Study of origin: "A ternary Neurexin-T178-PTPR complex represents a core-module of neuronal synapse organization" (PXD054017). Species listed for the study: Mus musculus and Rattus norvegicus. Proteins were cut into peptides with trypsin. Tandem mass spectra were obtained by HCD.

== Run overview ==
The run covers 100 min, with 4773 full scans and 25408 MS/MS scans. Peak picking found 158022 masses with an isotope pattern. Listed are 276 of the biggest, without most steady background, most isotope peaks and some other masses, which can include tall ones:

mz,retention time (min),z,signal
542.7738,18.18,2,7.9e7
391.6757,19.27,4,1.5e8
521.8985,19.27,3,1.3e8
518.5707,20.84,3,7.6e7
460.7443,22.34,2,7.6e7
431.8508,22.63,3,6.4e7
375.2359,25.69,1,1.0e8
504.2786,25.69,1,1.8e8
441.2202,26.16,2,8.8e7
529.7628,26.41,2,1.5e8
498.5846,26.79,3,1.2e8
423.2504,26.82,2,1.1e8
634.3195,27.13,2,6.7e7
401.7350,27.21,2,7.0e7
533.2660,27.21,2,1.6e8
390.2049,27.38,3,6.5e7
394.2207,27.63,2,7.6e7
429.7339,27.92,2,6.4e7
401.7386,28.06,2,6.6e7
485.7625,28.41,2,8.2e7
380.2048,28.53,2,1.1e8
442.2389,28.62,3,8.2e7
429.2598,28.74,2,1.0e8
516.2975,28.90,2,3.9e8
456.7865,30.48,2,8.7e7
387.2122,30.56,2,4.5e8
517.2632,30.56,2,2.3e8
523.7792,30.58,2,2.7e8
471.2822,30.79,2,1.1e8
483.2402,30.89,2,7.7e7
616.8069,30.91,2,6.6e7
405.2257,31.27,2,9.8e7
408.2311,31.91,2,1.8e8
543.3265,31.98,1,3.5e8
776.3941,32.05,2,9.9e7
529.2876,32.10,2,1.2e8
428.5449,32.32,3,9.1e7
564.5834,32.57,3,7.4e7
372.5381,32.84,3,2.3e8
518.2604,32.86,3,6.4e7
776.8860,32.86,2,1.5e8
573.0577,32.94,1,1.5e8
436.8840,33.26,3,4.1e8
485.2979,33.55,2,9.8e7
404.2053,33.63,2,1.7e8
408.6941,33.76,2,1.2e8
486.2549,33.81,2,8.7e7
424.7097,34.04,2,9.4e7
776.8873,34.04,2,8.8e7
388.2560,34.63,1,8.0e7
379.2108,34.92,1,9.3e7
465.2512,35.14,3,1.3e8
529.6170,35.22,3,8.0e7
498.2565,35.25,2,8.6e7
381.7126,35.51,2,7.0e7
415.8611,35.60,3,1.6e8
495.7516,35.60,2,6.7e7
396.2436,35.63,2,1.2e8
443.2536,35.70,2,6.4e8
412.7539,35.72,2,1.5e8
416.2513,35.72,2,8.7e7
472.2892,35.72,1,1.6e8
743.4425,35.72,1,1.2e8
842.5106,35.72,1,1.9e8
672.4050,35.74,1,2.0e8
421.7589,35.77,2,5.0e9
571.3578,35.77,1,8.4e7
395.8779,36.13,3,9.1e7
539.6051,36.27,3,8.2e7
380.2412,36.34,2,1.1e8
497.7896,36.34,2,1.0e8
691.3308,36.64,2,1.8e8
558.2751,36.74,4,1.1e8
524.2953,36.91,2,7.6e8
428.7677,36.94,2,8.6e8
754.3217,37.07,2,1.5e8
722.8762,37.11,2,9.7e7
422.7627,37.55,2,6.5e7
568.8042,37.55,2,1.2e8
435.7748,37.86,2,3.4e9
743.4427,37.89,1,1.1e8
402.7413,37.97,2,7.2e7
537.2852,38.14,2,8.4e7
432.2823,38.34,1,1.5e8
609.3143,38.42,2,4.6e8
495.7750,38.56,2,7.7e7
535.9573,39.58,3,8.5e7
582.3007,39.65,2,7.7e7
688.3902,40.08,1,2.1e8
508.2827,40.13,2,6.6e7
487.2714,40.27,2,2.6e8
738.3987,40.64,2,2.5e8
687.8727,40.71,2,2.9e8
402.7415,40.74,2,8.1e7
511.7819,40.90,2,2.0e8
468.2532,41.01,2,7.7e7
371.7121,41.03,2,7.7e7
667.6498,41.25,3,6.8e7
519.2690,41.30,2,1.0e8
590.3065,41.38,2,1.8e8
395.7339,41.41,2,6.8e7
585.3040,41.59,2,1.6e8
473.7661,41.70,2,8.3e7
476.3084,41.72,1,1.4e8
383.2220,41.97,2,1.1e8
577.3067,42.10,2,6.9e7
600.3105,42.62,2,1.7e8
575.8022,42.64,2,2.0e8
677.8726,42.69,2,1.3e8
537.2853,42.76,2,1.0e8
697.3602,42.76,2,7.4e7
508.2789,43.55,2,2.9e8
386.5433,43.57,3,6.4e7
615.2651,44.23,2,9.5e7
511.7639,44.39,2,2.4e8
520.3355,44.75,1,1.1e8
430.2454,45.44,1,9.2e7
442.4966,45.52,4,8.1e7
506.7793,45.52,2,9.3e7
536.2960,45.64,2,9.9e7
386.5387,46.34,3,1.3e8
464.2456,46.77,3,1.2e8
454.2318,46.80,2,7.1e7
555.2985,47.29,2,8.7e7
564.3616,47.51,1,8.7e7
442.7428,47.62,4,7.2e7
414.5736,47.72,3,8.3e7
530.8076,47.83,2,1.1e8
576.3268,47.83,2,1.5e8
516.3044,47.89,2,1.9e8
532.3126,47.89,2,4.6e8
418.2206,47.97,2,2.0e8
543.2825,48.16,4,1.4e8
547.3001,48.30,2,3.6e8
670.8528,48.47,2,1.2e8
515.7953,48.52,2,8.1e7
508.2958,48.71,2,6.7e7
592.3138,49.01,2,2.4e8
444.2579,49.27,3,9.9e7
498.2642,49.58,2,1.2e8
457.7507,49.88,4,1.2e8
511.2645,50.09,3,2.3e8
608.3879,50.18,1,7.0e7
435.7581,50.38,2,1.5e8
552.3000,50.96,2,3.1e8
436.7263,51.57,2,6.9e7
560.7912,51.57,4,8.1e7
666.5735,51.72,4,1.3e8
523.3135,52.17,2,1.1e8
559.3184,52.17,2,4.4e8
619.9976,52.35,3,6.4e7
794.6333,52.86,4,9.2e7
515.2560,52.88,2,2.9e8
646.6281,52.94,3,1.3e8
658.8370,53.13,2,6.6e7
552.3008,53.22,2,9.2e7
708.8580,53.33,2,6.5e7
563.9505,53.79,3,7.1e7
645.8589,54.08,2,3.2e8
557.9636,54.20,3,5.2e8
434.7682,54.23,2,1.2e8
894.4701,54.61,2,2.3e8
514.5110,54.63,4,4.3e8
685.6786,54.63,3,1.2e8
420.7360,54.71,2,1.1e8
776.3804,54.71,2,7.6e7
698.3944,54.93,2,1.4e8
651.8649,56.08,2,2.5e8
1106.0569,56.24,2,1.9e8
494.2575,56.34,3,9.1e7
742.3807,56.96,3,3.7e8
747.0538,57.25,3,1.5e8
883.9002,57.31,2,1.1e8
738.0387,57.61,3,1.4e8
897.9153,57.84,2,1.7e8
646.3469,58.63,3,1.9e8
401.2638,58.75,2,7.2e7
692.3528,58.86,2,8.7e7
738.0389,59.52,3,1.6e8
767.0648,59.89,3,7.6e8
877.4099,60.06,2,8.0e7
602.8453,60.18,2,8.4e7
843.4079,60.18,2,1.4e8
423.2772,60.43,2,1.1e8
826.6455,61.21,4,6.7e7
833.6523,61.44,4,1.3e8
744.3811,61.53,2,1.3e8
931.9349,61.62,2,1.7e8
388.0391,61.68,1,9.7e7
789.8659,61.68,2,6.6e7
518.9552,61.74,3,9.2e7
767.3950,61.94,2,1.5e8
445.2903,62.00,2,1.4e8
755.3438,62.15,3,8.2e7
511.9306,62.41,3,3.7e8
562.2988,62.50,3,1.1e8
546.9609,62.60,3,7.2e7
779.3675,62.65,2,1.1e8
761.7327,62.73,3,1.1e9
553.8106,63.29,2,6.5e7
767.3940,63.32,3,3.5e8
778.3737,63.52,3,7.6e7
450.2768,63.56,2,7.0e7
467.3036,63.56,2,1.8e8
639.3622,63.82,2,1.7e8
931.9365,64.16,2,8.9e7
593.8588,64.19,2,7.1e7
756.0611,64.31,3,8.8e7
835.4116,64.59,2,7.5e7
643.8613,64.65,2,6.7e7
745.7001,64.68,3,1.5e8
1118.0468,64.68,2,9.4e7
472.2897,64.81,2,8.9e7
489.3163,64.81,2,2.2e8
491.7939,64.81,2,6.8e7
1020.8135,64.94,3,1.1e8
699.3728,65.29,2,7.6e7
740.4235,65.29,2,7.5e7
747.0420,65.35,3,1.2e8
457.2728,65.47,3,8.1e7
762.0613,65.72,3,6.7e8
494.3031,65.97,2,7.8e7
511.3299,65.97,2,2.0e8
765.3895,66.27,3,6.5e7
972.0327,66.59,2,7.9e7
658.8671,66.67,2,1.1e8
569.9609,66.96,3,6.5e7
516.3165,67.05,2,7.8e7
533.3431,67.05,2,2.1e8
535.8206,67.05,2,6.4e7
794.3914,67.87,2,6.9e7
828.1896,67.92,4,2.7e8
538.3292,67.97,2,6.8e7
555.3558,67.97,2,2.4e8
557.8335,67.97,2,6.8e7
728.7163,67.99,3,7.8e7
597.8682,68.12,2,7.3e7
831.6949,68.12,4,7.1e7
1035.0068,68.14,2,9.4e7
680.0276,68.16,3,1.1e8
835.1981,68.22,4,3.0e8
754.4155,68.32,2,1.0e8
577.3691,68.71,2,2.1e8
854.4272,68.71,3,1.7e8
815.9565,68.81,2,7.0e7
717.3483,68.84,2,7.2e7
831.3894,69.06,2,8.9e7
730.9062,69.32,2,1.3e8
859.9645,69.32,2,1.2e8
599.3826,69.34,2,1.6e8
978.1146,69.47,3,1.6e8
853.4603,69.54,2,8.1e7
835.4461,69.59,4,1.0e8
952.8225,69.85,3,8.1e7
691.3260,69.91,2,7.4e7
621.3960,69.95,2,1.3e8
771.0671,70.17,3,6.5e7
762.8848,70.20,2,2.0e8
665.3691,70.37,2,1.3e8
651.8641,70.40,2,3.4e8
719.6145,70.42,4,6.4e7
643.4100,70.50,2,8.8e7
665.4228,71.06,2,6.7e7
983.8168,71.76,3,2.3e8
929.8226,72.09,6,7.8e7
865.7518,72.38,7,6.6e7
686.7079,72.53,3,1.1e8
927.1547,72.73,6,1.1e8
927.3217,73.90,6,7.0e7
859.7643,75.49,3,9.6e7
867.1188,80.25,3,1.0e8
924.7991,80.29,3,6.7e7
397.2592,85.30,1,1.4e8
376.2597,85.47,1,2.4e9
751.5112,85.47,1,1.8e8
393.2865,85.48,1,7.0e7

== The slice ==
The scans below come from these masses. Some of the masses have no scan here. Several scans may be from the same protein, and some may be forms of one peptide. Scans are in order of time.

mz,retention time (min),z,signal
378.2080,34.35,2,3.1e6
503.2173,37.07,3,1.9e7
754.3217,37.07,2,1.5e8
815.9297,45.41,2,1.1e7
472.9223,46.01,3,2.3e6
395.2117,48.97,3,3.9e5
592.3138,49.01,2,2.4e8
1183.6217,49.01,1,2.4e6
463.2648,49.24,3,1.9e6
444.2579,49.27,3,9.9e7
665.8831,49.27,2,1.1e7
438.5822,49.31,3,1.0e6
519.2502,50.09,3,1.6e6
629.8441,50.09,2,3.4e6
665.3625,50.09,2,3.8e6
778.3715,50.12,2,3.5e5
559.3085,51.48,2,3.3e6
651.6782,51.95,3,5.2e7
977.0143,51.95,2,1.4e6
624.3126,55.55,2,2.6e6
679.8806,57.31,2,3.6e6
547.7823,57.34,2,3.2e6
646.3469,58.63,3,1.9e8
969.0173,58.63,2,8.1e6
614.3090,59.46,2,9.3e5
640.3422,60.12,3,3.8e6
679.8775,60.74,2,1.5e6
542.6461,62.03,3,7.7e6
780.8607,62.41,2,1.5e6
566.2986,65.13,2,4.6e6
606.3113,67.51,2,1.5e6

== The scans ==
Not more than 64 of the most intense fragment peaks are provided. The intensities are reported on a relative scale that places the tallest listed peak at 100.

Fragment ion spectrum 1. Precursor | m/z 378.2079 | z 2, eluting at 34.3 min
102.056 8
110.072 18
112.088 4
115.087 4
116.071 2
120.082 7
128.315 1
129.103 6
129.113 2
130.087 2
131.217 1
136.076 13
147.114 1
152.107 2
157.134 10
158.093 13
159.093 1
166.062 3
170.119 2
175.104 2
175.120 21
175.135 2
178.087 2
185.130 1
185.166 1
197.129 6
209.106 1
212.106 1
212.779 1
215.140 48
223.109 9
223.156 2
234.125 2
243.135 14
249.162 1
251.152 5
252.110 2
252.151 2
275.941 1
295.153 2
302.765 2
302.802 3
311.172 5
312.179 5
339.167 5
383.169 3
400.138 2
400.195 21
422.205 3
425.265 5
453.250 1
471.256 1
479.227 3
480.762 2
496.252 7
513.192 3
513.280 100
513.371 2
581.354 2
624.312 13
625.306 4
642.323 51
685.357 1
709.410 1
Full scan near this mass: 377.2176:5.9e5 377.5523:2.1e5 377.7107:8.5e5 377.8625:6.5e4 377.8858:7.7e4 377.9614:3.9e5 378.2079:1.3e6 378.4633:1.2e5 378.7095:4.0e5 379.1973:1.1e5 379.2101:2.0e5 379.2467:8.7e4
Explained peaks: y1 175.120, y4 400.195, y5 513.280, y6 642.323, b2 243.135, y1-17 158.093, y4-17 383.169, y5-17 496.252, y6-18 624.312, a2 215.140, int(LD[Dehydrated]AG) 339.167, Imm-E 102.056, Imm-R-17 112.088, Imm-R 129.113
Likeliest peptide: LELD[Dehydrated]AGR
Reliability: 0.85
From: Neurexin-1 (Nrxn1, Q63372, Rattus norvegicus)

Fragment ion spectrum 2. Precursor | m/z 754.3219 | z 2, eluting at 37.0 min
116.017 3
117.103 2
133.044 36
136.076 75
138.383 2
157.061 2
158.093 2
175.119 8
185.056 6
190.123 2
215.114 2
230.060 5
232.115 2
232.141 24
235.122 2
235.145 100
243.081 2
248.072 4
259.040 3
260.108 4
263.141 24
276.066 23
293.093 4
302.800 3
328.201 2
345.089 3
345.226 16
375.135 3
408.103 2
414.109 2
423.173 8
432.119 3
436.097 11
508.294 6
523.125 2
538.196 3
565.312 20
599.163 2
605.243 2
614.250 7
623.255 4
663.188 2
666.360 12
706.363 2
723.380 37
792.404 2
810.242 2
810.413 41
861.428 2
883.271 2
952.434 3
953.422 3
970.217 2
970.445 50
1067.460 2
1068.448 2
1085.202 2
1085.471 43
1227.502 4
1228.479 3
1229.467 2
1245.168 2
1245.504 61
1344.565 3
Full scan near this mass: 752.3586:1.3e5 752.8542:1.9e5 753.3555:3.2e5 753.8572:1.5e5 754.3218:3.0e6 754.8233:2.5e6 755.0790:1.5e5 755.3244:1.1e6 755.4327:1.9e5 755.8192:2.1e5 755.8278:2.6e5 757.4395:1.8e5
Explained peaks: y1 175.119, y2 232.141, y3 345.226, y4 508.294, y5 565.312, y6 666.360, y7 723.380, y8 810.413, y9 970.445, y10 1085.471, y11 1245.504, y11^2 623.255, y12 1344.565, b2 263.141, b3 423.173, b4 538.196, y1-17 158.093, y2-17 215.114, y3-17 328.201, y8-18 792.404, y9-18 952.434, y9-17 953.422, y10-18 1067.460, y10-17 1068.448, y11-18 1227.502, y11-17 1228.479, y11-18^2 614.250, a2 235.145, int(C[Carbamidomethyl]S-18) 230.060, int(C[Carbamidomethyl]S) 248.072, int(VC[Carbamidomethyl]) 260.108, int(C[Carbamidomethyl]D) 276.066, int(VC[Carbamidomethyl]D) 375.135, int(C[Carbamidomethyl]DC[Carbamidomethyl]) 436.097, Imm-C(cam) 133.044, Imm-Y 136.076
Likeliest peptide: YVC[Carbamidomethyl]DC[Carbamidomethyl]SGTGYLGR
Reliability: 0.99
From: Neurexin-1 (Nrxn1, Q63372, Rattus norvegicus)

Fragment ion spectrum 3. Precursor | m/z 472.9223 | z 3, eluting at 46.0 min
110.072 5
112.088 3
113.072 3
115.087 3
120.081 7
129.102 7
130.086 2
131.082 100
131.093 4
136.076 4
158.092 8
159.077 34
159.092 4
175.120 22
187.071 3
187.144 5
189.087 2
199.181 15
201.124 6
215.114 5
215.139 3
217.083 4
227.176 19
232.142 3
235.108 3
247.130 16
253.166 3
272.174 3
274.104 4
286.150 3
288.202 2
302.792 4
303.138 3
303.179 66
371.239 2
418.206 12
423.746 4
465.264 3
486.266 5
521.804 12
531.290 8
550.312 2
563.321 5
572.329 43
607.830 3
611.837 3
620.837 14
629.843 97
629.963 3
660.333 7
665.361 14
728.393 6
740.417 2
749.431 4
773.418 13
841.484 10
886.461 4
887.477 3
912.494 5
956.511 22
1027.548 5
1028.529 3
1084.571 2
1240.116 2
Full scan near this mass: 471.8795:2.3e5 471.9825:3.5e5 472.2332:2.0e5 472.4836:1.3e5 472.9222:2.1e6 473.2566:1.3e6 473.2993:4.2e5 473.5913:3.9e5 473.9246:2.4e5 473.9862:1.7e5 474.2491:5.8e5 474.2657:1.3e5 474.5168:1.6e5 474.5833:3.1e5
Explained peaks: y1 175.120, y2 232.142, y3 303.179, y4 418.206, y5 531.290, y6 660.333, y7 773.418, y8^2 465.264, y9^2 521.804, y10^2 572.329, y11^2 629.843, y12^2 665.361, b2 159.077, b3 274.104, b8 886.461, y1-17 158.092, y2-17 215.114, y3-17 286.150, y8-17 912.494, y10-18^2 563.321, y11-18^2 620.837, a2 131.082, int(AD) 187.071, int(TL-28) 187.144, int(DT-28) 189.087, int(TL) 215.139, int(DT) 217.083, int(TLR) 371.239, int(DTLR) 486.266, Imm-R-17 112.088
Likeliest peptide: SADTLRLELDAGR
Reliability: 0.99
From: Neurexin-1 (Nrxn1, Q63372, Rattus norvegicus)

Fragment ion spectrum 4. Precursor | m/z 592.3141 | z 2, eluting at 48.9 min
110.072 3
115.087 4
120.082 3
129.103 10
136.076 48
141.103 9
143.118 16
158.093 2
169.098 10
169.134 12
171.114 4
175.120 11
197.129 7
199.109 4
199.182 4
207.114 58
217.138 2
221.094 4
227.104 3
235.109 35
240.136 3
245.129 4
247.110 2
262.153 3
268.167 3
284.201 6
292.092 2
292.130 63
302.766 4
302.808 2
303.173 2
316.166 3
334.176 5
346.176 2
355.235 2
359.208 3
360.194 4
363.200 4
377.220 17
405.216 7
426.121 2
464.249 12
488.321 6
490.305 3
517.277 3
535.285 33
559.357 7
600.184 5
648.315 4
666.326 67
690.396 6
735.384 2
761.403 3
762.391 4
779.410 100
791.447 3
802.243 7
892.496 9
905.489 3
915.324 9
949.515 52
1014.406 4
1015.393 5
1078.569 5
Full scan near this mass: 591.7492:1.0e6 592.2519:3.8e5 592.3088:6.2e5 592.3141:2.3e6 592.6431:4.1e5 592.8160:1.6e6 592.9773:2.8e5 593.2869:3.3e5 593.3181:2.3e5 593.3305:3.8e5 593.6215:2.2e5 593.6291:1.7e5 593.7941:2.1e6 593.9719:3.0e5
Explained peaks: y1 175.120, y2 262.153, y3 363.200, y4 464.249, y5 535.285, y6 666.326, y7 779.410, y8 892.496, y9 949.515, b2 235.109, b3 292.130, b4 405.216, y1-17 158.093, y3-17 346.176, y5-18 517.277, y6-18 648.315, y7-18 761.403, y7-17 762.391, a2 207.114, a4 377.220, int(GI-28) 143.118, int(GI) 171.114, int(YG) 221.094, int(GIL) 284.201, int(YGI) 334.176, Imm-Y 136.076
Likeliest peptide: AYGILMATTSR
Reliability: 0.99
From: Neurexin-1 (Nrxn1, Q63372, Rattus norvegicus)

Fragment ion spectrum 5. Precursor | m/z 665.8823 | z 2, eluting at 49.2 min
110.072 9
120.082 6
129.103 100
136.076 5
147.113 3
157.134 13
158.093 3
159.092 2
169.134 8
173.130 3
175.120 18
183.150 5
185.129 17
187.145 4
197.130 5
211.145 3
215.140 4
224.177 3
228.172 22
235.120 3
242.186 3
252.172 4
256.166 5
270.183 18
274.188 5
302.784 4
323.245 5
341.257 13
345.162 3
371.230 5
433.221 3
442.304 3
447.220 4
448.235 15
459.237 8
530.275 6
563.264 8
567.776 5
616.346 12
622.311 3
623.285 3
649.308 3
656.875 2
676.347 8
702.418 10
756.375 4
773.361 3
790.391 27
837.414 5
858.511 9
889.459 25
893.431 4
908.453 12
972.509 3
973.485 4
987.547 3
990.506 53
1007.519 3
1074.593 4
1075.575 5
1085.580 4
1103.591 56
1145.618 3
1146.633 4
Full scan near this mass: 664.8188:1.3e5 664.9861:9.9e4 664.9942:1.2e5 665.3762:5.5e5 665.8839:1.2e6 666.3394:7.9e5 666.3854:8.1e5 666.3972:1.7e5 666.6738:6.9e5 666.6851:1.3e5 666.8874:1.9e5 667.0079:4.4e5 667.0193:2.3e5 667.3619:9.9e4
Explained peaks: y1 175.120, y3 448.235, y4 563.264, y5 676.347, y6 790.391, y7 889.459, y8 990.506, y9 1103.591, y10^2 616.346, b2 228.172, b3 341.257, b4 442.304, y1-17 158.093, y6-17 773.361, y8-17 973.485, y9-18 1085.580, b2-17 211.145, b3-18 323.245, precursor-18^2 656.875, int(LT-28) 187.145, int(LT-18) 197.130, int(LT) 215.140, int(KL) 242.186
Likeliest peptide: VKLTVNLDC[Carbamidomethyl]IR
Reliability: 0.99
From: Neurexin-1 (Nrxn1, Q63372, Rattus norvegicus)

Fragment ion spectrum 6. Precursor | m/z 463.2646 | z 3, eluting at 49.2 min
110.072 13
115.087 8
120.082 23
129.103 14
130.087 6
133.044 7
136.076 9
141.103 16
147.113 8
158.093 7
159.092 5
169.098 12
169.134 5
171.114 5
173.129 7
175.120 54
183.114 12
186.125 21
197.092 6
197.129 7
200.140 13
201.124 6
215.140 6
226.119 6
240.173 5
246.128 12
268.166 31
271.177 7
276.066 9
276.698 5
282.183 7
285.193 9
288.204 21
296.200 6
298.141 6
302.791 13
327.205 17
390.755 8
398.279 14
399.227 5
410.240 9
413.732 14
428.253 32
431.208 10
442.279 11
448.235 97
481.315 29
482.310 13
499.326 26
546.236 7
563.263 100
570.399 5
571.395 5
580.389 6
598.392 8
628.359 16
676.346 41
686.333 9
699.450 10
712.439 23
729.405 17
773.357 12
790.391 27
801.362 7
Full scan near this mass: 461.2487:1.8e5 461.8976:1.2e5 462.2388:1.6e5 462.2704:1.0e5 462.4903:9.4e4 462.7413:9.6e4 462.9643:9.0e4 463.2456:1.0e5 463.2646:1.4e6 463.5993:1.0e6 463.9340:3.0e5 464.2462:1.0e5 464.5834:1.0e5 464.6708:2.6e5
Explained peaks: y1 175.120, y2 288.204, y3 448.235, y4 563.263, y5 676.346, y6 790.391, b2 285.193, b3 398.279, b4 499.326, b5 598.392, b6 712.439, y1-17 158.093, y2-17 271.177, y3-17 431.208, y4-17 546.236, y6-17 773.357, b2-17 268.166, b4-18 481.315, b5-18 580.389, a1 129.103, a5 570.399, int(TV-28) 173.129, int(TV-18) 183.114, int(LT-18) 197.129, int(TV) 201.124, int(LT) 215.140, int(DC[Carbamidomethyl]) 276.066, int(VNL) 327.205, int(LTVN) 428.253, Imm-C(cam) 133.044
Likeliest peptide: [Carbamidomethyl]-VKLTVNLDC[Carbamidomethyl]IR
Reliability: 0.45
Also possible: VK[Carbamidomethyl]LTVNLDC[Carbamidomethyl]IR (confidence 0.25)
Same sequence; the site is what is uncertain.
From: Neurexin-1 (Nrxn1, Q63372, Rattus norvegicus), if the peptide is right

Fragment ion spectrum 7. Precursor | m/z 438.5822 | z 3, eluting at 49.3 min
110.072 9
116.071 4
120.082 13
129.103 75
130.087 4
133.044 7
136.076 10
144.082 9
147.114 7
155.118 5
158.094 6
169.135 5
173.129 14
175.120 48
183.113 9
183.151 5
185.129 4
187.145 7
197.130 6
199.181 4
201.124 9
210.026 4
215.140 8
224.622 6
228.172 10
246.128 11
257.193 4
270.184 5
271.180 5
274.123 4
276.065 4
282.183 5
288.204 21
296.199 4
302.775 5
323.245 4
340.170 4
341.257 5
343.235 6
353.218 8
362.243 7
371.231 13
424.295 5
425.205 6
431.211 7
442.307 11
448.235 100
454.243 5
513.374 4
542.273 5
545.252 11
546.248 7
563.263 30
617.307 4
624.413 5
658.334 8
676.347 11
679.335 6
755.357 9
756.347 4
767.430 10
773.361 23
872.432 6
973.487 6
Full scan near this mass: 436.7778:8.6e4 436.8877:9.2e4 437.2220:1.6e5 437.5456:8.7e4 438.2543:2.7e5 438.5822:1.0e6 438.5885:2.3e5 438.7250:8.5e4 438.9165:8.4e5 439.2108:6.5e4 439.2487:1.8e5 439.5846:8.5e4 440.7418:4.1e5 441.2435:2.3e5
Relative to scan 5, this peptide measures about 17.03 Da lighter. Shared peaks include that scan's b2, b3, b4, y1, y3, y4 and y5. Moved by the same mass: that scan's y6 to 773.361, y7 to 872.432, y8 to 973.487.
Explained peaks: y1 175.120, y2 288.204, y3 448.235, y3^2 224.622, y4 563.263, y5 676.347, y6 773.361, y7 872.432, y8 973.487, b2 228.172, b3 341.257, b4 442.307, y1-17 158.094, y2-17 271.180, y3-17 431.211, y4-18 545.252, y5-18 658.334, y6-18 755.357, y6-17 756.347, b3-18 323.245, b4-18 424.295, int(TV-28) 173.129, int(TV-18) 183.113, int(LT-28) 187.145, int(LT-18) 197.130, int(TV) 201.124, int(LT) 215.140, int(C[Carbamidomethyl]I-28) 246.128, int(C[Carbamidomethyl]I) 274.123, int(DC[Carbamidomethyl]) 276.065, int(KLT) 343.235, int(VN[Ammonia-loss]LD) 425.205, Imm-C(cam) 133.044
Likeliest peptide: VKLTVN[Ammonia-loss]LDC[Carbamidomethyl]IR
Reliability: 0.75
From: Neurexin-1 (Nrxn1, Q63372, Rattus norvegicus), if the peptide is right

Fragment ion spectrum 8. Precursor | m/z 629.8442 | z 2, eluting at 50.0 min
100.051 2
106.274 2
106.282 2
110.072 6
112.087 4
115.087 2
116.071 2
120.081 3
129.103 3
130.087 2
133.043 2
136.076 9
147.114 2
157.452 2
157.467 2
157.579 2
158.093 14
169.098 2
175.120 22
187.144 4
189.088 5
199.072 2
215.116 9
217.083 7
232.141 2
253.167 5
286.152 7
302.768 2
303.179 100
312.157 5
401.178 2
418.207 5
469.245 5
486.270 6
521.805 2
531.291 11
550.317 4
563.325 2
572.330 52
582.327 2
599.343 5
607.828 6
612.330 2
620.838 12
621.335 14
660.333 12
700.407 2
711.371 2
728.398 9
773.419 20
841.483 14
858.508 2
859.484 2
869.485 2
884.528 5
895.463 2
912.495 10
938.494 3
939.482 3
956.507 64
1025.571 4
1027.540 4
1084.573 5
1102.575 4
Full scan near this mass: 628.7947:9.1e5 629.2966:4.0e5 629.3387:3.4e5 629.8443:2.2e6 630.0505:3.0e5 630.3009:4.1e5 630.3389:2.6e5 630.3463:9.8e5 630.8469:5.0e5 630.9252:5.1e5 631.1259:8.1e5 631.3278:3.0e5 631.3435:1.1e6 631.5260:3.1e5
Relative to scan 3, the neutral mass is about 158.07 Da lighter. Shared peaks include scan 3's y2, y3, y4, y5, y6, y7, y9^2 and y10^2. Shifted by that mass: scan 3's b8 to 728.398 (b6 here).
Explained peaks: y1 175.120, y2 232.141, y3 303.179, y4 418.207, y5 531.291, y6 660.333, y7 773.419, y9^2 521.805, y10^2 572.330, b2 217.083, b4 486.270, b6 728.398, b7 841.483, b8 956.507, b9 1027.540, b10 1084.573, y1-17 158.093, y2-17 215.116, y3-17 286.152, y4-17 401.178, y8-17 912.495, y9-17 1025.571, y10-18^2 563.325, b2-18 199.072, b3-18 312.157, b4-17 469.245, b5-17 582.327, b6-17 711.371, b8-18 938.494, b8-17 939.482, a2 189.088, a6 700.407, precursor-18^2 620.838, precursor-17^2 621.335, Imm-R-17 112.087
Likeliest peptide: DTLRLELDAGR
Reliability: 0.99
From: Neurexin-1 (Nrxn1, Q63372, Rattus norvegicus)

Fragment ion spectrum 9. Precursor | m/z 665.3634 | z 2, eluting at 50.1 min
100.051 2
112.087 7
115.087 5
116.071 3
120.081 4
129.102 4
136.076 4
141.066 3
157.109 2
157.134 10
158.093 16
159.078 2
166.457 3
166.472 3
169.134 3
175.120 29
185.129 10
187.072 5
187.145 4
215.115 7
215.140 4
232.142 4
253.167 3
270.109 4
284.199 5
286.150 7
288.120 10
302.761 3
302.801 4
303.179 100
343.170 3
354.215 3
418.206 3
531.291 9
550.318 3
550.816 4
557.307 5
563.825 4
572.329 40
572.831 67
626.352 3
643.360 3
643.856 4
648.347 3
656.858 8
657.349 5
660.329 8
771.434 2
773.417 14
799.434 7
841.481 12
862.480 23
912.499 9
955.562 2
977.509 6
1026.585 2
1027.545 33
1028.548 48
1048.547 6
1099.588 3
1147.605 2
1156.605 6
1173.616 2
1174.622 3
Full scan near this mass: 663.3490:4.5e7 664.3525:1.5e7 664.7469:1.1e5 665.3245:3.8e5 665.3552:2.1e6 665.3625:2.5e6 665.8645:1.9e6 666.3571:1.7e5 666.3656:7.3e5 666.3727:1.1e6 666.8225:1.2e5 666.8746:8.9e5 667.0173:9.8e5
Against scan 8, the neutral mass is about 71.04 Da heavier. The peaks in common include scan 8's y1, y2, y3, y4, y5, y6, y7 and y10^2. Moved by the same mass: that scan's b2 to 288.120 (b3 here), b4 to 557.307 (b5 here), b6 to 799.434 (b7 here), b8 to 1027.545 (b9 here).
Explained peaks: y1 175.120, y2 232.142, y3 303.179, y4 418.206, y5 531.291, y6 660.329, y7 773.417, y10^2 572.329, b2 187.072, b3 288.120, b5 557.307, b7 799.434, b9 1027.545, y1-18 157.109, y1-17 158.093, y2-17 215.115, y3-17 286.150, b3-18 270.109, a2 159.078, a7 771.434, int(TL-28) 187.145, int(TL) 215.140, Imm-R-17 112.087
Likeliest peptide: ADTLRLELDAGR
Reliability: 0.99
From: Neurexin-1 (Nrxn1, Q63372, Rattus norvegicus)

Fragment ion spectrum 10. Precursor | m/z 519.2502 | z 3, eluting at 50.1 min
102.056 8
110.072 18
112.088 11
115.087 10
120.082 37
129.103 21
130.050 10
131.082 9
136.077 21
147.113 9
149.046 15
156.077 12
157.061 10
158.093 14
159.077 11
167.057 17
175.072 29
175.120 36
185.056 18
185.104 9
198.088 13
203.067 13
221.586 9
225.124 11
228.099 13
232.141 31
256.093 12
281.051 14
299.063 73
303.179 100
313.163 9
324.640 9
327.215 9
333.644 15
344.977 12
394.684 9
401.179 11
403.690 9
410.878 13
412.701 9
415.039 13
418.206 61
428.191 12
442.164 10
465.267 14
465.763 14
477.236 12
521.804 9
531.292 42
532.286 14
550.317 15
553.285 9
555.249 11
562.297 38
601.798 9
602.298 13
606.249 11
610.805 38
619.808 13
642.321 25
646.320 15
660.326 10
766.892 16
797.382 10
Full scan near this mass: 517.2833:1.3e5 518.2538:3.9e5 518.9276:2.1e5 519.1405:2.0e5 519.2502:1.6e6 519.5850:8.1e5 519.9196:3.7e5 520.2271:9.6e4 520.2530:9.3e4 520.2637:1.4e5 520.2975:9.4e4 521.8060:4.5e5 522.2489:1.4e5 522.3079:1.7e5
Compared with scan 3, the neutral mass is about 138.98 Da heavier. Recurring here: that scan's y1, y2 and y3.
Explained peaks: y1 175.120, y2 232.141, y3 303.179, y4 442.164, y4^2 221.586, y5 555.249, y7 797.382, b2 203.067, y1-17 158.093, y6-18^2 333.644, b2-18 185.056, b3-18 256.093, a2 175.072, Imm-E 102.056, Imm-R-17 112.088
Likeliest peptide: DSADTLRLELDAGR plus an aluminium ion in place of three protons (+23.958 Da), site not determined
Reliability: 0.90
From: Neurexin-1 (Nrxn1, Q63372, Rattus norvegicus)

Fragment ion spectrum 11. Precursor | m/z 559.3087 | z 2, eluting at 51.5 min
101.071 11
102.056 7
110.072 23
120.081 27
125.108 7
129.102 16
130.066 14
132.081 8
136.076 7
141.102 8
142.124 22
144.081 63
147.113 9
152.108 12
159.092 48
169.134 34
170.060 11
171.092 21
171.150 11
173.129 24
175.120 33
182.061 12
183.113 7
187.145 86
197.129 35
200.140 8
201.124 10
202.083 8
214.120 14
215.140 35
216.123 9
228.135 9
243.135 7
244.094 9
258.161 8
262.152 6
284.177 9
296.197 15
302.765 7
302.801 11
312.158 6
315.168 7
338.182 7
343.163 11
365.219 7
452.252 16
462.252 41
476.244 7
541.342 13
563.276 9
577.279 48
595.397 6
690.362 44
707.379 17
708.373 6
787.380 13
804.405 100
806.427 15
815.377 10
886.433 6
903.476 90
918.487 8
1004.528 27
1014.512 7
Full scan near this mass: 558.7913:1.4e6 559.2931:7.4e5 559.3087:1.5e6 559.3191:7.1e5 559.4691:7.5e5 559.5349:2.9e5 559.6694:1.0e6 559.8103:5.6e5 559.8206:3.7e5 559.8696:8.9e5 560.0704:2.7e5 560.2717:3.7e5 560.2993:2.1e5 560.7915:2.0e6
Explained peaks: y1 175.120, y3 462.252, y4 577.279, y5 690.362, y6 804.405, y7 903.476, y8 1004.528, b2 215.140, b5 541.342, y6-17 787.380, b2-18 197.129, b3-18 296.197, a2 187.145, int(TV-28) 173.129, int(TV-18) 183.113, int(NL-28) 200.140, int(TV) 201.124, int(VN) 214.120, int(NL) 228.135, int(TVN) 315.168, int(NLD) 343.163
Likeliest peptide: LTVNLDC[Propionamide]IR
Reliability: 0.35
Also possible: LTVNLDC[Propionamide]LR (confidence 0.35)
The I/L forms fit the peaks equally well.
From: Neurexin-1 (Nrxn1, Q63372, Rattus norvegicus) (or a close relative), if the peptide is right

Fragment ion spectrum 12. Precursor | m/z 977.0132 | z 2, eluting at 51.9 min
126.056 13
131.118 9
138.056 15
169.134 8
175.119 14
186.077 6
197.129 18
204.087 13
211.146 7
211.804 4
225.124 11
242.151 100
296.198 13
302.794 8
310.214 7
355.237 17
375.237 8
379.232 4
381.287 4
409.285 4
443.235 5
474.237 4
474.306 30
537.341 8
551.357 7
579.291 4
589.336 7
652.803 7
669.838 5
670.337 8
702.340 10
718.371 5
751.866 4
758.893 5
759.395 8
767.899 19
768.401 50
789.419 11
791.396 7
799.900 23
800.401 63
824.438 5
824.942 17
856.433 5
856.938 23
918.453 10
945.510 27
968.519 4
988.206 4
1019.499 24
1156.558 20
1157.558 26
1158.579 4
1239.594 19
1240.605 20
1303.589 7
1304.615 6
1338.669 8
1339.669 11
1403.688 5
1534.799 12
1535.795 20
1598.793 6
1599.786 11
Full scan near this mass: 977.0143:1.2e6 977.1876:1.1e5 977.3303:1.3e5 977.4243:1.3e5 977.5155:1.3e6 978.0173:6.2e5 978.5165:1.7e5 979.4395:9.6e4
Explained peaks: y1 175.119, y3 375.237, y4 474.306, y5 589.336, y6 718.371, y7 789.419, y8 918.453, y9 1019.499, y10 1156.558, y11 1303.589, y14 1598.793, y14^2 799.900, y15^2 856.433, b2 242.151, b3 355.237, b5 551.357, y11-64 1239.594, y12-64 1338.669, y14-64 1534.799, y14-64^2 767.899, y14-17^2 791.396, y15-64^2 824.438, b2-17 225.124, int(PVV) 296.198, int(LPV) 310.214, int(LPVV) 409.285, int(PVVM[Oxidation]) 443.235, y10 M+1 1157.558, y11-64 M+1 1240.605, y12-64 M+1 1339.669, y14-64 M+1 1535.795, y14 M+1 1599.786
Likeliest peptide: IQLPVVM[Oxidation]HTEAEDVSLR
Reliability: 0.99
From: Neurexin-1 (Nrxn1, Q63372, Rattus norvegicus)

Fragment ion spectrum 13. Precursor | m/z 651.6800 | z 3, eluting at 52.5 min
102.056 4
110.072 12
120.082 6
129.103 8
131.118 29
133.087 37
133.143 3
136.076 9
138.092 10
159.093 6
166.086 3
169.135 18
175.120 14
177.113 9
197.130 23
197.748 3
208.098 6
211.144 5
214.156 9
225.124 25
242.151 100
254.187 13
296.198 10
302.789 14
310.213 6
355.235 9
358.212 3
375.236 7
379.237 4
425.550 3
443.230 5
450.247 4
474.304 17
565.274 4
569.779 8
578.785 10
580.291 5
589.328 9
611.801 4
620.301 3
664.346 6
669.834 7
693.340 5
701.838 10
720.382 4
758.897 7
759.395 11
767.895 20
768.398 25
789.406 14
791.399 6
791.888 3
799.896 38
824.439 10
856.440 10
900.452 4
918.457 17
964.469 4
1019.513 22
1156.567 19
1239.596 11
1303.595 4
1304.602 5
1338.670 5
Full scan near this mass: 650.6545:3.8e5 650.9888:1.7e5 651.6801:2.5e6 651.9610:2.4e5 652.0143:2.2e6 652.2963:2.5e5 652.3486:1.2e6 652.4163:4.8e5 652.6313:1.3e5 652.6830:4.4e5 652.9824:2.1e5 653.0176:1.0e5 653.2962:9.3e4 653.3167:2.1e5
Same neutral mass as scan 12, at another charge. Recurring here: scan 12's y5, y7, y8, y9, y10, y11, y14^2 and y15^2.
Explained peaks: y1 175.120, y3 375.236, y4 474.304, y5 589.328, y7 789.406, y8 918.457, y9 1019.513, y10 1156.567, y10^2 578.785, y11 1303.595, y12^2 701.838, y14^2 799.896, y15^2 856.440, b2 242.151, b3 355.235, y3-17 358.212, y8-18 900.452, y10-18^2 569.779, y11-64 1239.596, y12-64 1338.670, y12-64^2 669.834, y14-64^2 767.895, y15-64^2 824.439, b2-17 225.124, a2 214.156, int(PV-28) 169.135, int(PV) 197.130, int(LP) 211.144, int(PVV) 296.198, int(LPV) 310.213, int(PVVM[Oxidation]) 443.230, int(PVVM[Oxidation]H) 580.291, Imm-E 102.056, Imm-H 110.072, y14-64^2 M+1 768.398, y11 M+1 1304.602
Likeliest peptide: IQLPVVM[Oxidation]HTEAEDVSLR
Reliability: 0.99
From: Neurexin-1 (Nrxn1, Q63372, Rattus norvegicus)

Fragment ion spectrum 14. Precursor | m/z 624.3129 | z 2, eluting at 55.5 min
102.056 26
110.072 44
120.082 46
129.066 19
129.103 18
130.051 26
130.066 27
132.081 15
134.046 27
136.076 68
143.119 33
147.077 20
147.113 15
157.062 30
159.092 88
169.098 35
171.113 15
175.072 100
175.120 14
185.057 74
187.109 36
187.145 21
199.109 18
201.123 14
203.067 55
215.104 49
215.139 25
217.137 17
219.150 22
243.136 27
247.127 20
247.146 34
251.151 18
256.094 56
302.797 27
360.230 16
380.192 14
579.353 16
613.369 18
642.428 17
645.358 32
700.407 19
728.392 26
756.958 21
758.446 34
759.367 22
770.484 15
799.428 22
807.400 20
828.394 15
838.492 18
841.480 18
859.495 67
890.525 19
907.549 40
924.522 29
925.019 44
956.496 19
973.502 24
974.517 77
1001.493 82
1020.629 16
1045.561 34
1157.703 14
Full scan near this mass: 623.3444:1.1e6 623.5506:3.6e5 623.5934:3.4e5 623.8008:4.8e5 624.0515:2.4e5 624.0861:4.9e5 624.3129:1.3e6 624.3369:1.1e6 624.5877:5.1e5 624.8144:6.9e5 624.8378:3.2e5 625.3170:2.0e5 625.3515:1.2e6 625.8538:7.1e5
Against scan 10, the neutral mass is about 308.12 Da lighter. Recurring here: that scan's b2. Shifted by that mass: scan 10's y4 to 134.046 (y1 here), y5 to 247.127 (y2 here).
Explained peaks: y1 134.046, y2 247.127, y5 645.358, y6 758.446, y7 859.495, y8 974.517, y9 1045.561, b2 203.067, b7 759.367, b7^2 380.192, b9 1001.493, y7-18 841.480, y8-18 956.496, b2-18 185.057, b3-18 256.094, a2 175.072, a9 973.502, Imm-E 102.056
Likeliest peptide: DSADTLRLELD
Reliability: 0.99
From: Neurexin-1 (Nrxn1, Q63372, Rattus norvegicus) (or a close relative)

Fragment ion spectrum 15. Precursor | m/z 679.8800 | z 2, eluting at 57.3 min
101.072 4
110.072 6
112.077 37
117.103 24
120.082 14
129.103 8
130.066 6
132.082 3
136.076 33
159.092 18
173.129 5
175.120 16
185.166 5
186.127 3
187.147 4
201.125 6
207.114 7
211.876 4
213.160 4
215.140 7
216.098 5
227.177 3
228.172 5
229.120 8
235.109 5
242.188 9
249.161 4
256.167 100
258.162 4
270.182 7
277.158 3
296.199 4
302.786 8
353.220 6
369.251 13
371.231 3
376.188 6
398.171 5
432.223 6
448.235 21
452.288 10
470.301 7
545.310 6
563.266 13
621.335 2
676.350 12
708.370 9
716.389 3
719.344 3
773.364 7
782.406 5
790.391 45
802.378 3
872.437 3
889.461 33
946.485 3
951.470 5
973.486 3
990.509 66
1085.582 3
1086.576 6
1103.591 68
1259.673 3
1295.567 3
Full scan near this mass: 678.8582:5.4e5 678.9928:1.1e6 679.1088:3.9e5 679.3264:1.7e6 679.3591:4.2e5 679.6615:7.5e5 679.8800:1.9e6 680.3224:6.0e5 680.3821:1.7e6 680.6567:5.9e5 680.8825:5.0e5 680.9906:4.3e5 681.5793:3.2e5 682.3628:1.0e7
Against scan 5, the neutral mass is about 28.00 Da heavier. The peaks in common include scan 5's y1, y3, y4, y5, y6, y7, y8 and y9. Moved by the same mass: that scan's b2 to 256.167, b3 to 369.251, b4 to 470.301.
Explained peaks: y1 175.120, y3 448.235, y4 563.266, y5 676.350, y6 790.391, y7 889.461, y8 990.509, y9 1103.591, y10 1259.673, b2 256.167, b3 369.251, b4 470.301, y6-17 773.364, y7-17 872.437, y8-17 973.486, y9-18 1085.582, y9-17 1086.576, y10-18^2 621.335, b4-18 452.288, a2 228.172, int(TV-28) 173.129, int(LT-28) 187.147, int(TV) 201.125, int(LT) 215.140, int(LD) 229.120, int(K[Formyl]L-28) 242.188, int(K[Formyl]L) 270.182, int(K[Formyl]LT-18) 353.220, int(K[Formyl]LT) 371.231
Likeliest peptide: VK[Formyl]LTVNLDC[Carbamidomethyl]IR
Reliability: 0.75
Also possible: [Formyl]-VKLTVNLDC[Carbamidomethyl]IR (confidence 0.10)
Same sequence; the site is what is uncertain.
From: Neurexin-1 (Nrxn1, Q63372, Rattus norvegicus)

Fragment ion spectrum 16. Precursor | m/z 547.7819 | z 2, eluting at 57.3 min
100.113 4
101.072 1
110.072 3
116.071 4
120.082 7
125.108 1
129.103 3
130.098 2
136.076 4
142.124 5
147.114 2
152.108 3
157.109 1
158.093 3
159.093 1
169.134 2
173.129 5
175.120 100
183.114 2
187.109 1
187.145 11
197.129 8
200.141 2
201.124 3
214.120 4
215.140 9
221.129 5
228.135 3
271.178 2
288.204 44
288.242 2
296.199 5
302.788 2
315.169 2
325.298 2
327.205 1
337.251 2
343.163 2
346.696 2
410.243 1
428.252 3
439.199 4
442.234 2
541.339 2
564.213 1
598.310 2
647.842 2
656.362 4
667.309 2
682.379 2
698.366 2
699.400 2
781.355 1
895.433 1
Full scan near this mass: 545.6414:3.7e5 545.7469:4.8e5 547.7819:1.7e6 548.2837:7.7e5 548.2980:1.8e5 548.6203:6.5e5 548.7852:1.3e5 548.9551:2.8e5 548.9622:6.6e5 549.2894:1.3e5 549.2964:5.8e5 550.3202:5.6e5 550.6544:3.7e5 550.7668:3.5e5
Explained peaks: y1 175.120, y2 288.204, y3 439.199, y5 667.309, y6 781.355, b2 215.140, b4 428.252, b5 541.339, b6 656.362, y1-18 157.109, y1-17 158.093, y2-17 271.178, b2-18 197.129, b3-18 296.199, b4-18 410.243, a2 187.145, int(TV-28) 173.129, int(TV-18) 183.114, int(NL-28) 200.141, int(TV) 201.124, int(VN) 214.120, int(NL) 228.135, int(TVN) 315.169, int(VNL) 327.205, int(NLD) 343.163, int(VNLD) 442.234
Likeliest peptide: LTVNLDC[Trioxidation]IR
Reliability: 0.45
Also possible: LTVNLDC[Trioxidation]LR (confidence 0.45)
The I/L forms fit the peaks equally well.
From: Neurexin-1 (Nrxn1, Q63372, Rattus norvegicus) (or a close relative)

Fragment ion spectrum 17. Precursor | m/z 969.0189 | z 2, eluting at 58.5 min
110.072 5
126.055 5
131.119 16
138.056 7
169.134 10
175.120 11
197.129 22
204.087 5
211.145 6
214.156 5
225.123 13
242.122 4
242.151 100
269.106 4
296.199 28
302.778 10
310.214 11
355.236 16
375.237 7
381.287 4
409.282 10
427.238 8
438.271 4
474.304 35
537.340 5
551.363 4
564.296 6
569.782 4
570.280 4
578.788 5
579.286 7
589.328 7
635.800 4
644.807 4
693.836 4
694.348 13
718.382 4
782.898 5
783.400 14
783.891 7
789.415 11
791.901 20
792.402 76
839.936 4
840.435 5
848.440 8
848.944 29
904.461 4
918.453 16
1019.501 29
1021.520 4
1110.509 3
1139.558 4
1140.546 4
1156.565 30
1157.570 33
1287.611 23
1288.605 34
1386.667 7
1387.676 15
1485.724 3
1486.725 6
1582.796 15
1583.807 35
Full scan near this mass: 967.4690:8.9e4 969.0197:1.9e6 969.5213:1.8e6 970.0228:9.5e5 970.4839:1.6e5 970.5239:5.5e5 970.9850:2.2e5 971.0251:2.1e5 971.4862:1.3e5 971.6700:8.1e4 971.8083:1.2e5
Compared with scan 12, this peptide measures about 15.99 Da lighter. Shared peaks include scan 12's y3, y4, y5, y6, y7, y8, y9 and y10. Moved by the same mass, divided by the ion's charge: that scan's y11 to 1287.611, y14 to 1582.796, y14^2 to 791.901, y15^2 to 848.440.
Explained peaks: y1 175.120, y3 375.237, y4 474.304, y5 589.328, y6 718.382, y7 789.415, y8 918.453, y9 1019.501, y10 1156.565, y10^2 578.788, y11 1287.611, y12 1386.667, y12^2 693.836, y13 1485.724, y14 1582.796, y14^2 791.901, y15^2 848.440, b2 242.151, b3 355.236, b5 551.363, y10-18^2 569.782, y10-17^2 570.280, y11-17^2 635.800, y14-18^2 782.898, y14-17^2 783.400, y15-17^2 839.936, b2-17 225.123, a2 214.156, int(PV-28) 169.134, int(PV) 197.129, int(LP) 211.145, int(MH) 269.106, int(PVV) 296.199, int(LPV) 310.214, int(LPVV) 409.282, int(PVVM) 427.238, int(QLPV) 438.271, int(PVVMH) 564.296, Imm-H 110.072, y10^2 M+1 579.286, y15-17^2 M+1 840.435, y10 M+1 1157.570, y11 M+1 1288.605
Likeliest peptide: IQLPVVMHTEAEDVSLR
Reliability: 0.99
From: Neurexin-1 (Nrxn1, Q63372, Rattus norvegicus)

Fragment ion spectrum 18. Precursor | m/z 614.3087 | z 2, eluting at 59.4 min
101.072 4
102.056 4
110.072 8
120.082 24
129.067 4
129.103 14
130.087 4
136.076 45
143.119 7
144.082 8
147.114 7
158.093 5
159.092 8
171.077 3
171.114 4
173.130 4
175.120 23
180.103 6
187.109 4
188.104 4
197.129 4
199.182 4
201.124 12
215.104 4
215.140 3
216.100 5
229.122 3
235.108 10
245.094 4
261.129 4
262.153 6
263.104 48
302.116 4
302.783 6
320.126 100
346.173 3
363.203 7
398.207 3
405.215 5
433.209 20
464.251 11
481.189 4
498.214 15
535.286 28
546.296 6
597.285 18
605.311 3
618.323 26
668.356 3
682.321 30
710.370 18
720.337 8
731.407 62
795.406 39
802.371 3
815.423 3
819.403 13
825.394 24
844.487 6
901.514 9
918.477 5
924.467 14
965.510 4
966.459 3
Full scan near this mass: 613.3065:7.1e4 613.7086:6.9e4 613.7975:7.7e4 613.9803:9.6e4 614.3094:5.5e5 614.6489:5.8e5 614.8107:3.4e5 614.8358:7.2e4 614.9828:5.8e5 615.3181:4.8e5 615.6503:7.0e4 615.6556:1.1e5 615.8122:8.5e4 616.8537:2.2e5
Relative to scan 4, the neutral mass is about 43.99 Da heavier. Recurring here: that scan's y1, y2, y3, y4 and y5.
Explained peaks: y1 175.120, y2 262.153, y3 363.203, y4 464.251, y5 535.286, y6 682.321, y7 795.406, y7^2 398.207, y9 965.510, b2 263.104, b3 320.126, b4 433.209, b5 546.296, b9 966.459, y1-17 158.093, y3-17 346.173, y6-64 618.323, y7-64 731.407, y9-64 901.514, b2-18 245.094, b3-18 302.116, a2 235.108, a4 405.215, int(GI-28) 143.119, int(GI) 171.114, int(LM[Oxidation]) 261.129, Imm-Y 136.076
Likeliest peptide: [Formyl]-AYGILM[Oxidation]ATTSR
Reliability: 0.80
From: Neurexin-1 (Nrxn1, Q63372, Rattus norvegicus), if the peptide is right

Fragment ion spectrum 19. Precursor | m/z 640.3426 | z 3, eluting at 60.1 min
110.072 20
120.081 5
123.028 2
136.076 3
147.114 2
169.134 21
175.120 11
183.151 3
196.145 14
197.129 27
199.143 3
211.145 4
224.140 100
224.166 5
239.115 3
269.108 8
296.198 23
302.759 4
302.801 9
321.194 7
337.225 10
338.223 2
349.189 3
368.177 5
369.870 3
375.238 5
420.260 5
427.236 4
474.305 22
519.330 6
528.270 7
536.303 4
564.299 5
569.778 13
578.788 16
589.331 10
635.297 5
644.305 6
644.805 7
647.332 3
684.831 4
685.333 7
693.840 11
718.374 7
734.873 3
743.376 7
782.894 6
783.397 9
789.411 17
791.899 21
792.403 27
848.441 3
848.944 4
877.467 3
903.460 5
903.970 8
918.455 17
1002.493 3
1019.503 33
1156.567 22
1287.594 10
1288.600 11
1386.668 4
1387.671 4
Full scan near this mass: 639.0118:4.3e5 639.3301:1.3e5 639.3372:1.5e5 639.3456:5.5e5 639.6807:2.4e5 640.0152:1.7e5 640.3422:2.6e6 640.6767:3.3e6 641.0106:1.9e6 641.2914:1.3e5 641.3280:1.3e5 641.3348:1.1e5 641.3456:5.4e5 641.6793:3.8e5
Explained peaks: nothing assigned
Likeliest peptide: none found

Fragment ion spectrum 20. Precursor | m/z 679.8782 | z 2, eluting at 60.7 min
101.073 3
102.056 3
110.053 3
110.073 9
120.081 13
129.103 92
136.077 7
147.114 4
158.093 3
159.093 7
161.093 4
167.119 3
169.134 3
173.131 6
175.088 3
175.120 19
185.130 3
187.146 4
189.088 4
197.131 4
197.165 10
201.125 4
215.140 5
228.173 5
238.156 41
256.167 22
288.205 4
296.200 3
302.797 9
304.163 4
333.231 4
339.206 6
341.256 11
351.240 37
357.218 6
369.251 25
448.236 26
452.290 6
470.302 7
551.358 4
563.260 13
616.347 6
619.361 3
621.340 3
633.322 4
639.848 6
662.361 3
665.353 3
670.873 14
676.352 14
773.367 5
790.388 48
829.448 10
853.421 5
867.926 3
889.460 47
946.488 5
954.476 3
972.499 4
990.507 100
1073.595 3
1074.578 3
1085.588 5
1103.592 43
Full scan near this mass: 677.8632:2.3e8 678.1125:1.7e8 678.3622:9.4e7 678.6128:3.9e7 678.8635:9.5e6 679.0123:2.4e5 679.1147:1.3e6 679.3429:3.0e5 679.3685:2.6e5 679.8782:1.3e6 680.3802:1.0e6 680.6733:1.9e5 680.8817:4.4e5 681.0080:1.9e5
Compared with scan 5, this peptide measures about 27.99 Da heavier. Recurring here: that scan's y3, y4, y5, y6, y7, y8, y9 and y10^2. Shifted by that mass: scan 5's b2 to 256.167, b3 to 369.251, b4 to 470.302.
Explained peaks: y1 175.120, y2 288.205, y3 448.236, y4 563.260, y5 676.352, y6 790.388, y7 889.460, y8 990.507, y9 1103.592, y10^2 616.347, b2 256.167, b3 369.251, b4 470.302, y1-17 158.093, y6-17 773.367, y8-18 972.499, y9-18 1085.588, b2-18 238.156, b3-18 351.240, b4-18 452.290, b5-18 551.358, a2 228.173, a3 341.256, precursor-18^2 670.873, int(TV-28) 173.131, int(LT-28) 187.146, int(LT-18) 197.131, int(TV) 201.125, int(LT) 215.140
Likeliest peptide: [Formyl]-VKLTVNLDC[Carbamidomethyl]IR
Reliability: 0.90
From: Neurexin-1 (Nrxn1, Q63372, Rattus norvegicus)

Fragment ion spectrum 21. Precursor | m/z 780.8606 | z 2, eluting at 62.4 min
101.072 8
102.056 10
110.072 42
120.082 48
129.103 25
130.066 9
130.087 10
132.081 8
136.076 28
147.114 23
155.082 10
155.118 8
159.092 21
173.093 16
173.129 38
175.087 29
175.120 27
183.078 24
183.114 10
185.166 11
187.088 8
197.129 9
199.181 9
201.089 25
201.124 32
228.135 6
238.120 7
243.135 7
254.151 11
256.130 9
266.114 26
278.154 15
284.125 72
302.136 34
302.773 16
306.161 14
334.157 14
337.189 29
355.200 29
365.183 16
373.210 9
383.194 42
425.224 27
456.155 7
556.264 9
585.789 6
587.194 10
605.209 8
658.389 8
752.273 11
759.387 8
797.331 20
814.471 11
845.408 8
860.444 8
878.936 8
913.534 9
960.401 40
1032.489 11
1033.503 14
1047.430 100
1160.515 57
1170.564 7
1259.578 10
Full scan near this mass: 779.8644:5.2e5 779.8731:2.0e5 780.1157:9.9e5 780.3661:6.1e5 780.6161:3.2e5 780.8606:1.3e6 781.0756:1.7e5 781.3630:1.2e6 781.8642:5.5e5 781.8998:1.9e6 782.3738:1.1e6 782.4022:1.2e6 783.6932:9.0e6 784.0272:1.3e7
Explained peaks: y1 147.114, y2 278.154, y3 425.224, y4 556.264, y7 797.331, y8 960.401, y9 1047.430, y10 1160.515, y11 1259.578, b2 201.089, b3 302.136, y1-18 129.103, y1-17 130.087, b2-18 183.078, b3-18 284.125, b4-18 383.194, a1 102.056, a2 173.093, int(TV-28) 173.129, int(TV-18) 183.114, int(TV) 201.124, Imm-F 120.082, Imm-Y 136.076
Likeliest peptide: EATVLSYD[Dehydrated]GSMFMK
Reliability: 0.60
Also possible: EATVLSYDGS[Dehydrated]MFMK (confidence 0.30)
Same sequence; the site is what is uncertain.
From: Neurexin-1 (Nrxn1, Q63372, Rattus norvegicus)

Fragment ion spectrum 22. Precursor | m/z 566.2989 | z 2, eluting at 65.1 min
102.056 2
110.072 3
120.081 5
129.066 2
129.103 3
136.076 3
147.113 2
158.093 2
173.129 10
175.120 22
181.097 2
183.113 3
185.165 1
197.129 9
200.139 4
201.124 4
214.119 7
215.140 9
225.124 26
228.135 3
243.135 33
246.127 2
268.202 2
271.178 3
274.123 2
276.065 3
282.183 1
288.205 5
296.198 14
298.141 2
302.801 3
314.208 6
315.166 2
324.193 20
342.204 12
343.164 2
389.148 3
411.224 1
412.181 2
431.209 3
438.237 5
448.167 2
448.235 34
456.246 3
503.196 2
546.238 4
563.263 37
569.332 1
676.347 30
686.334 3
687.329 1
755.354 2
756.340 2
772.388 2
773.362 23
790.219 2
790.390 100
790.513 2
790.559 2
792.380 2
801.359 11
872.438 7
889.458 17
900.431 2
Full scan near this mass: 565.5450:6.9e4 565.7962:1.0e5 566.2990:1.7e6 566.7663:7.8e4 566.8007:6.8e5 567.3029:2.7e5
Relative to scan 20, the neutral mass is about 227.16 Da lighter. Shared peaks include that scan's y1, y2, y3, y4, y5, y6 and y7.
Explained peaks: y1 175.120, y2 288.205, y3 448.235, y4 563.263, y5 676.347, y6 790.390, y7 889.458, b2 243.135, b3 342.204, b4 456.246, b5 569.332, y1-17 158.093, y2-17 271.178, y3-17 431.209, y4-17 546.238, y6-17 773.362, y7-17 872.438, b2-18 225.124, b3-18 324.193, b4-18 438.237, a2 215.140, a3 314.208, int(TV-28) 173.129, int(TV-18) 183.113, int(NL-28) 200.139, int(TV) 201.124, int(VN) 214.119, int(NL) 228.135, int(C[Carbamidomethyl]I-28) 246.127, int(C[Carbamidomethyl]I) 274.123, int(DC[Carbamidomethyl]) 276.065, int(TVN) 315.166, int(NLD) 343.164, int(LDC[Carbamidomethyl]) 389.148, int(NLDC[Carbamidomethyl]) 503.196
Likeliest peptide: [Formyl]-LTVNLDC[Carbamidomethyl]IR
Reliability: 0.80
From: Neurexin-1 (Nrxn1, Q63372, Rattus norvegicus) (or a close relative), if the peptide is right

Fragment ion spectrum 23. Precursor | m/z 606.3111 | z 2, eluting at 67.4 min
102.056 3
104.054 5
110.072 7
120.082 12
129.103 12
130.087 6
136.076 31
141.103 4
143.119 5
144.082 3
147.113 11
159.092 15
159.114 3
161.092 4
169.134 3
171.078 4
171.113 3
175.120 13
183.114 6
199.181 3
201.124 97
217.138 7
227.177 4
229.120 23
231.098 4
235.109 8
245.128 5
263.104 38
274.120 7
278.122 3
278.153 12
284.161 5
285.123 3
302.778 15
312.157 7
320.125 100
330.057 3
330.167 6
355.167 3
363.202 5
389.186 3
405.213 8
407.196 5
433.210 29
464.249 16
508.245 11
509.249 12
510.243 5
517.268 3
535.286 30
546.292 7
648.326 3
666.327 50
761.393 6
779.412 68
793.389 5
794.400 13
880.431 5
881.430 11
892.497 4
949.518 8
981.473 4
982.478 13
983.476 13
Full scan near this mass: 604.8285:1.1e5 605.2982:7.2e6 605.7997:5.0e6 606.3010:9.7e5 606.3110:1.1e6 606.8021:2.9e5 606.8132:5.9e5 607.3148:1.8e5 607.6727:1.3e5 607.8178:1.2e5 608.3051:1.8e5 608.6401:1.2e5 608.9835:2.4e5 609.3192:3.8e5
Compared with scan 4, the neutral mass is about 27.99 Da heavier. Recurring here: that scan's y1, y3, y4, y5, y6, y7, y8 and y9. Shifted by that mass: scan 4's b2 to 263.104, b3 to 320.125, b4 to 433.210.
Explained peaks: y1 175.120, y3 363.202, y4 464.249, y5 535.286, y6 666.327, y7 779.412, y8 892.497, y9 949.518, b2 263.104, b3 320.125, b4 433.210, b5 546.292, y2-17 245.128, a2 235.109, a4 405.213, int(GI-28) 143.119, int(GI) 171.113, int(IL-28) 199.181, int(IL) 227.177, Imm-M 104.054, Imm-Y 136.076
Likeliest peptide: [Formyl]-AYGILMATTSR
Reliability: 0.85
From: Neurexin-1 (Nrxn1, Q63372, Rattus norvegicus)

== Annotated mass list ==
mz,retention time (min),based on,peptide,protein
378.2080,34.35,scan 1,LELD[Dehydrated]AGR,Nrxn1
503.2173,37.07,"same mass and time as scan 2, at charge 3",YVC[Carbamidomethyl]DC[Carbamidomethyl]SGTGYLGR,Nrxn1
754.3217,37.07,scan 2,YVC[Carbamidomethyl]DC[Carbamidomethyl]SGTGYLGR,Nrxn1
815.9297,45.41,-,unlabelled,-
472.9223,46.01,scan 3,SADTLRLELDAGR,Nrxn1
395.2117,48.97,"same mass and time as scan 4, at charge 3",AYGILMATTSR,Nrxn1
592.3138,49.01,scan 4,AYGILMATTSR,Nrxn1
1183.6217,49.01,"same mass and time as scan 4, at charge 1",AYGILMATTSR,Nrxn1
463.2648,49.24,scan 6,[Carbamidomethyl]-VKLTVNLDC[Carbamidomethyl]IR (only a guess),"Nrxn1, if the peptide is right"
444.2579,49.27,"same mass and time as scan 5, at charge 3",VKLTVNLDC[Carbamidomethyl]IR,Nrxn1
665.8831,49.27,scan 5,VKLTVNLDC[Carbamidomethyl]IR,Nrxn1
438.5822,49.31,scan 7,VKLTVN[Ammonia-loss]LDC[Carbamidomethyl]IR (uncertain),"Nrxn1, if the peptide is right"
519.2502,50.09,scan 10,"DSADTLRLELDAGR and an aluminium ion in place of three protons (+23.958 Da), position not fixed by the fragments",Nrxn1
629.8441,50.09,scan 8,DTLRLELDAGR,Nrxn1
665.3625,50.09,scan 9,ADTLRLELDAGR,Nrxn1
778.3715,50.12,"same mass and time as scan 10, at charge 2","DSADTLRLELDAGR, carrying an aluminium ion in place of three protons (+23.958 Da) at an undetermined site",Nrxn1
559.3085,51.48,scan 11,LTVNLDC[Propionamide]IR (only a guess),"Nrxn1 (or a close relative), if the peptide is right"
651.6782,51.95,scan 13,IQLPVVM[Oxidation]HTEAEDVSLR,Nrxn1
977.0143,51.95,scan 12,IQLPVVM[Oxidation]HTEAEDVSLR,Nrxn1
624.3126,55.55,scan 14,DSADTLRLELD,Nrxn1 (or a close relative)
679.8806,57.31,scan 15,VK[Formyl]LTVNLDC[Carbamidomethyl]IR (site uncertain),Nrxn1
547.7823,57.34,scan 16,LTVNLDC[Trioxidation]IR (I or L uncertain),Nrxn1 (or a close relative)
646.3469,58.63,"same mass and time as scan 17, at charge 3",IQLPVVMHTEAEDVSLR,Nrxn1
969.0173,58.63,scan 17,IQLPVVMHTEAEDVSLR,Nrxn1
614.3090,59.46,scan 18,[Formyl]-AYGILM[Oxidation]ATTSR (uncertain),"Nrxn1, if the peptide is right"
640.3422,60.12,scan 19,unlabelled,-
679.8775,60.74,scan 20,[Formyl]-VKLTVNLDC[Carbamidomethyl]IR,Nrxn1
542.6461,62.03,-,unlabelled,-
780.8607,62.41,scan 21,EATVLSYD[Dehydrated]GSMFMK (site uncertain),Nrxn1
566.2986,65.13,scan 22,[Formyl]-LTVNLDC[Carbamidomethyl]IR (uncertain),"Nrxn1 (or a close relative), if the peptide is right"
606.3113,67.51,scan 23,[Formyl]-AYGILMATTSR,Nrxn1

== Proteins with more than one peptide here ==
- Scans 1, 2, 3, 4, 5, 8, 9, 10, 12, 13, 14, 15, 16, 17, 20, 21 and 23: 12 peptides of Neurexin-1 (Nrxn1, Q63372, Rattus norvegicus). These scans cover residues 721-733, 738-768 and 774-809 of its 1530 residues. 2 of the peptides could also come from a close relative. Scans 6, 7, 11, 18 and 22 may belong here too.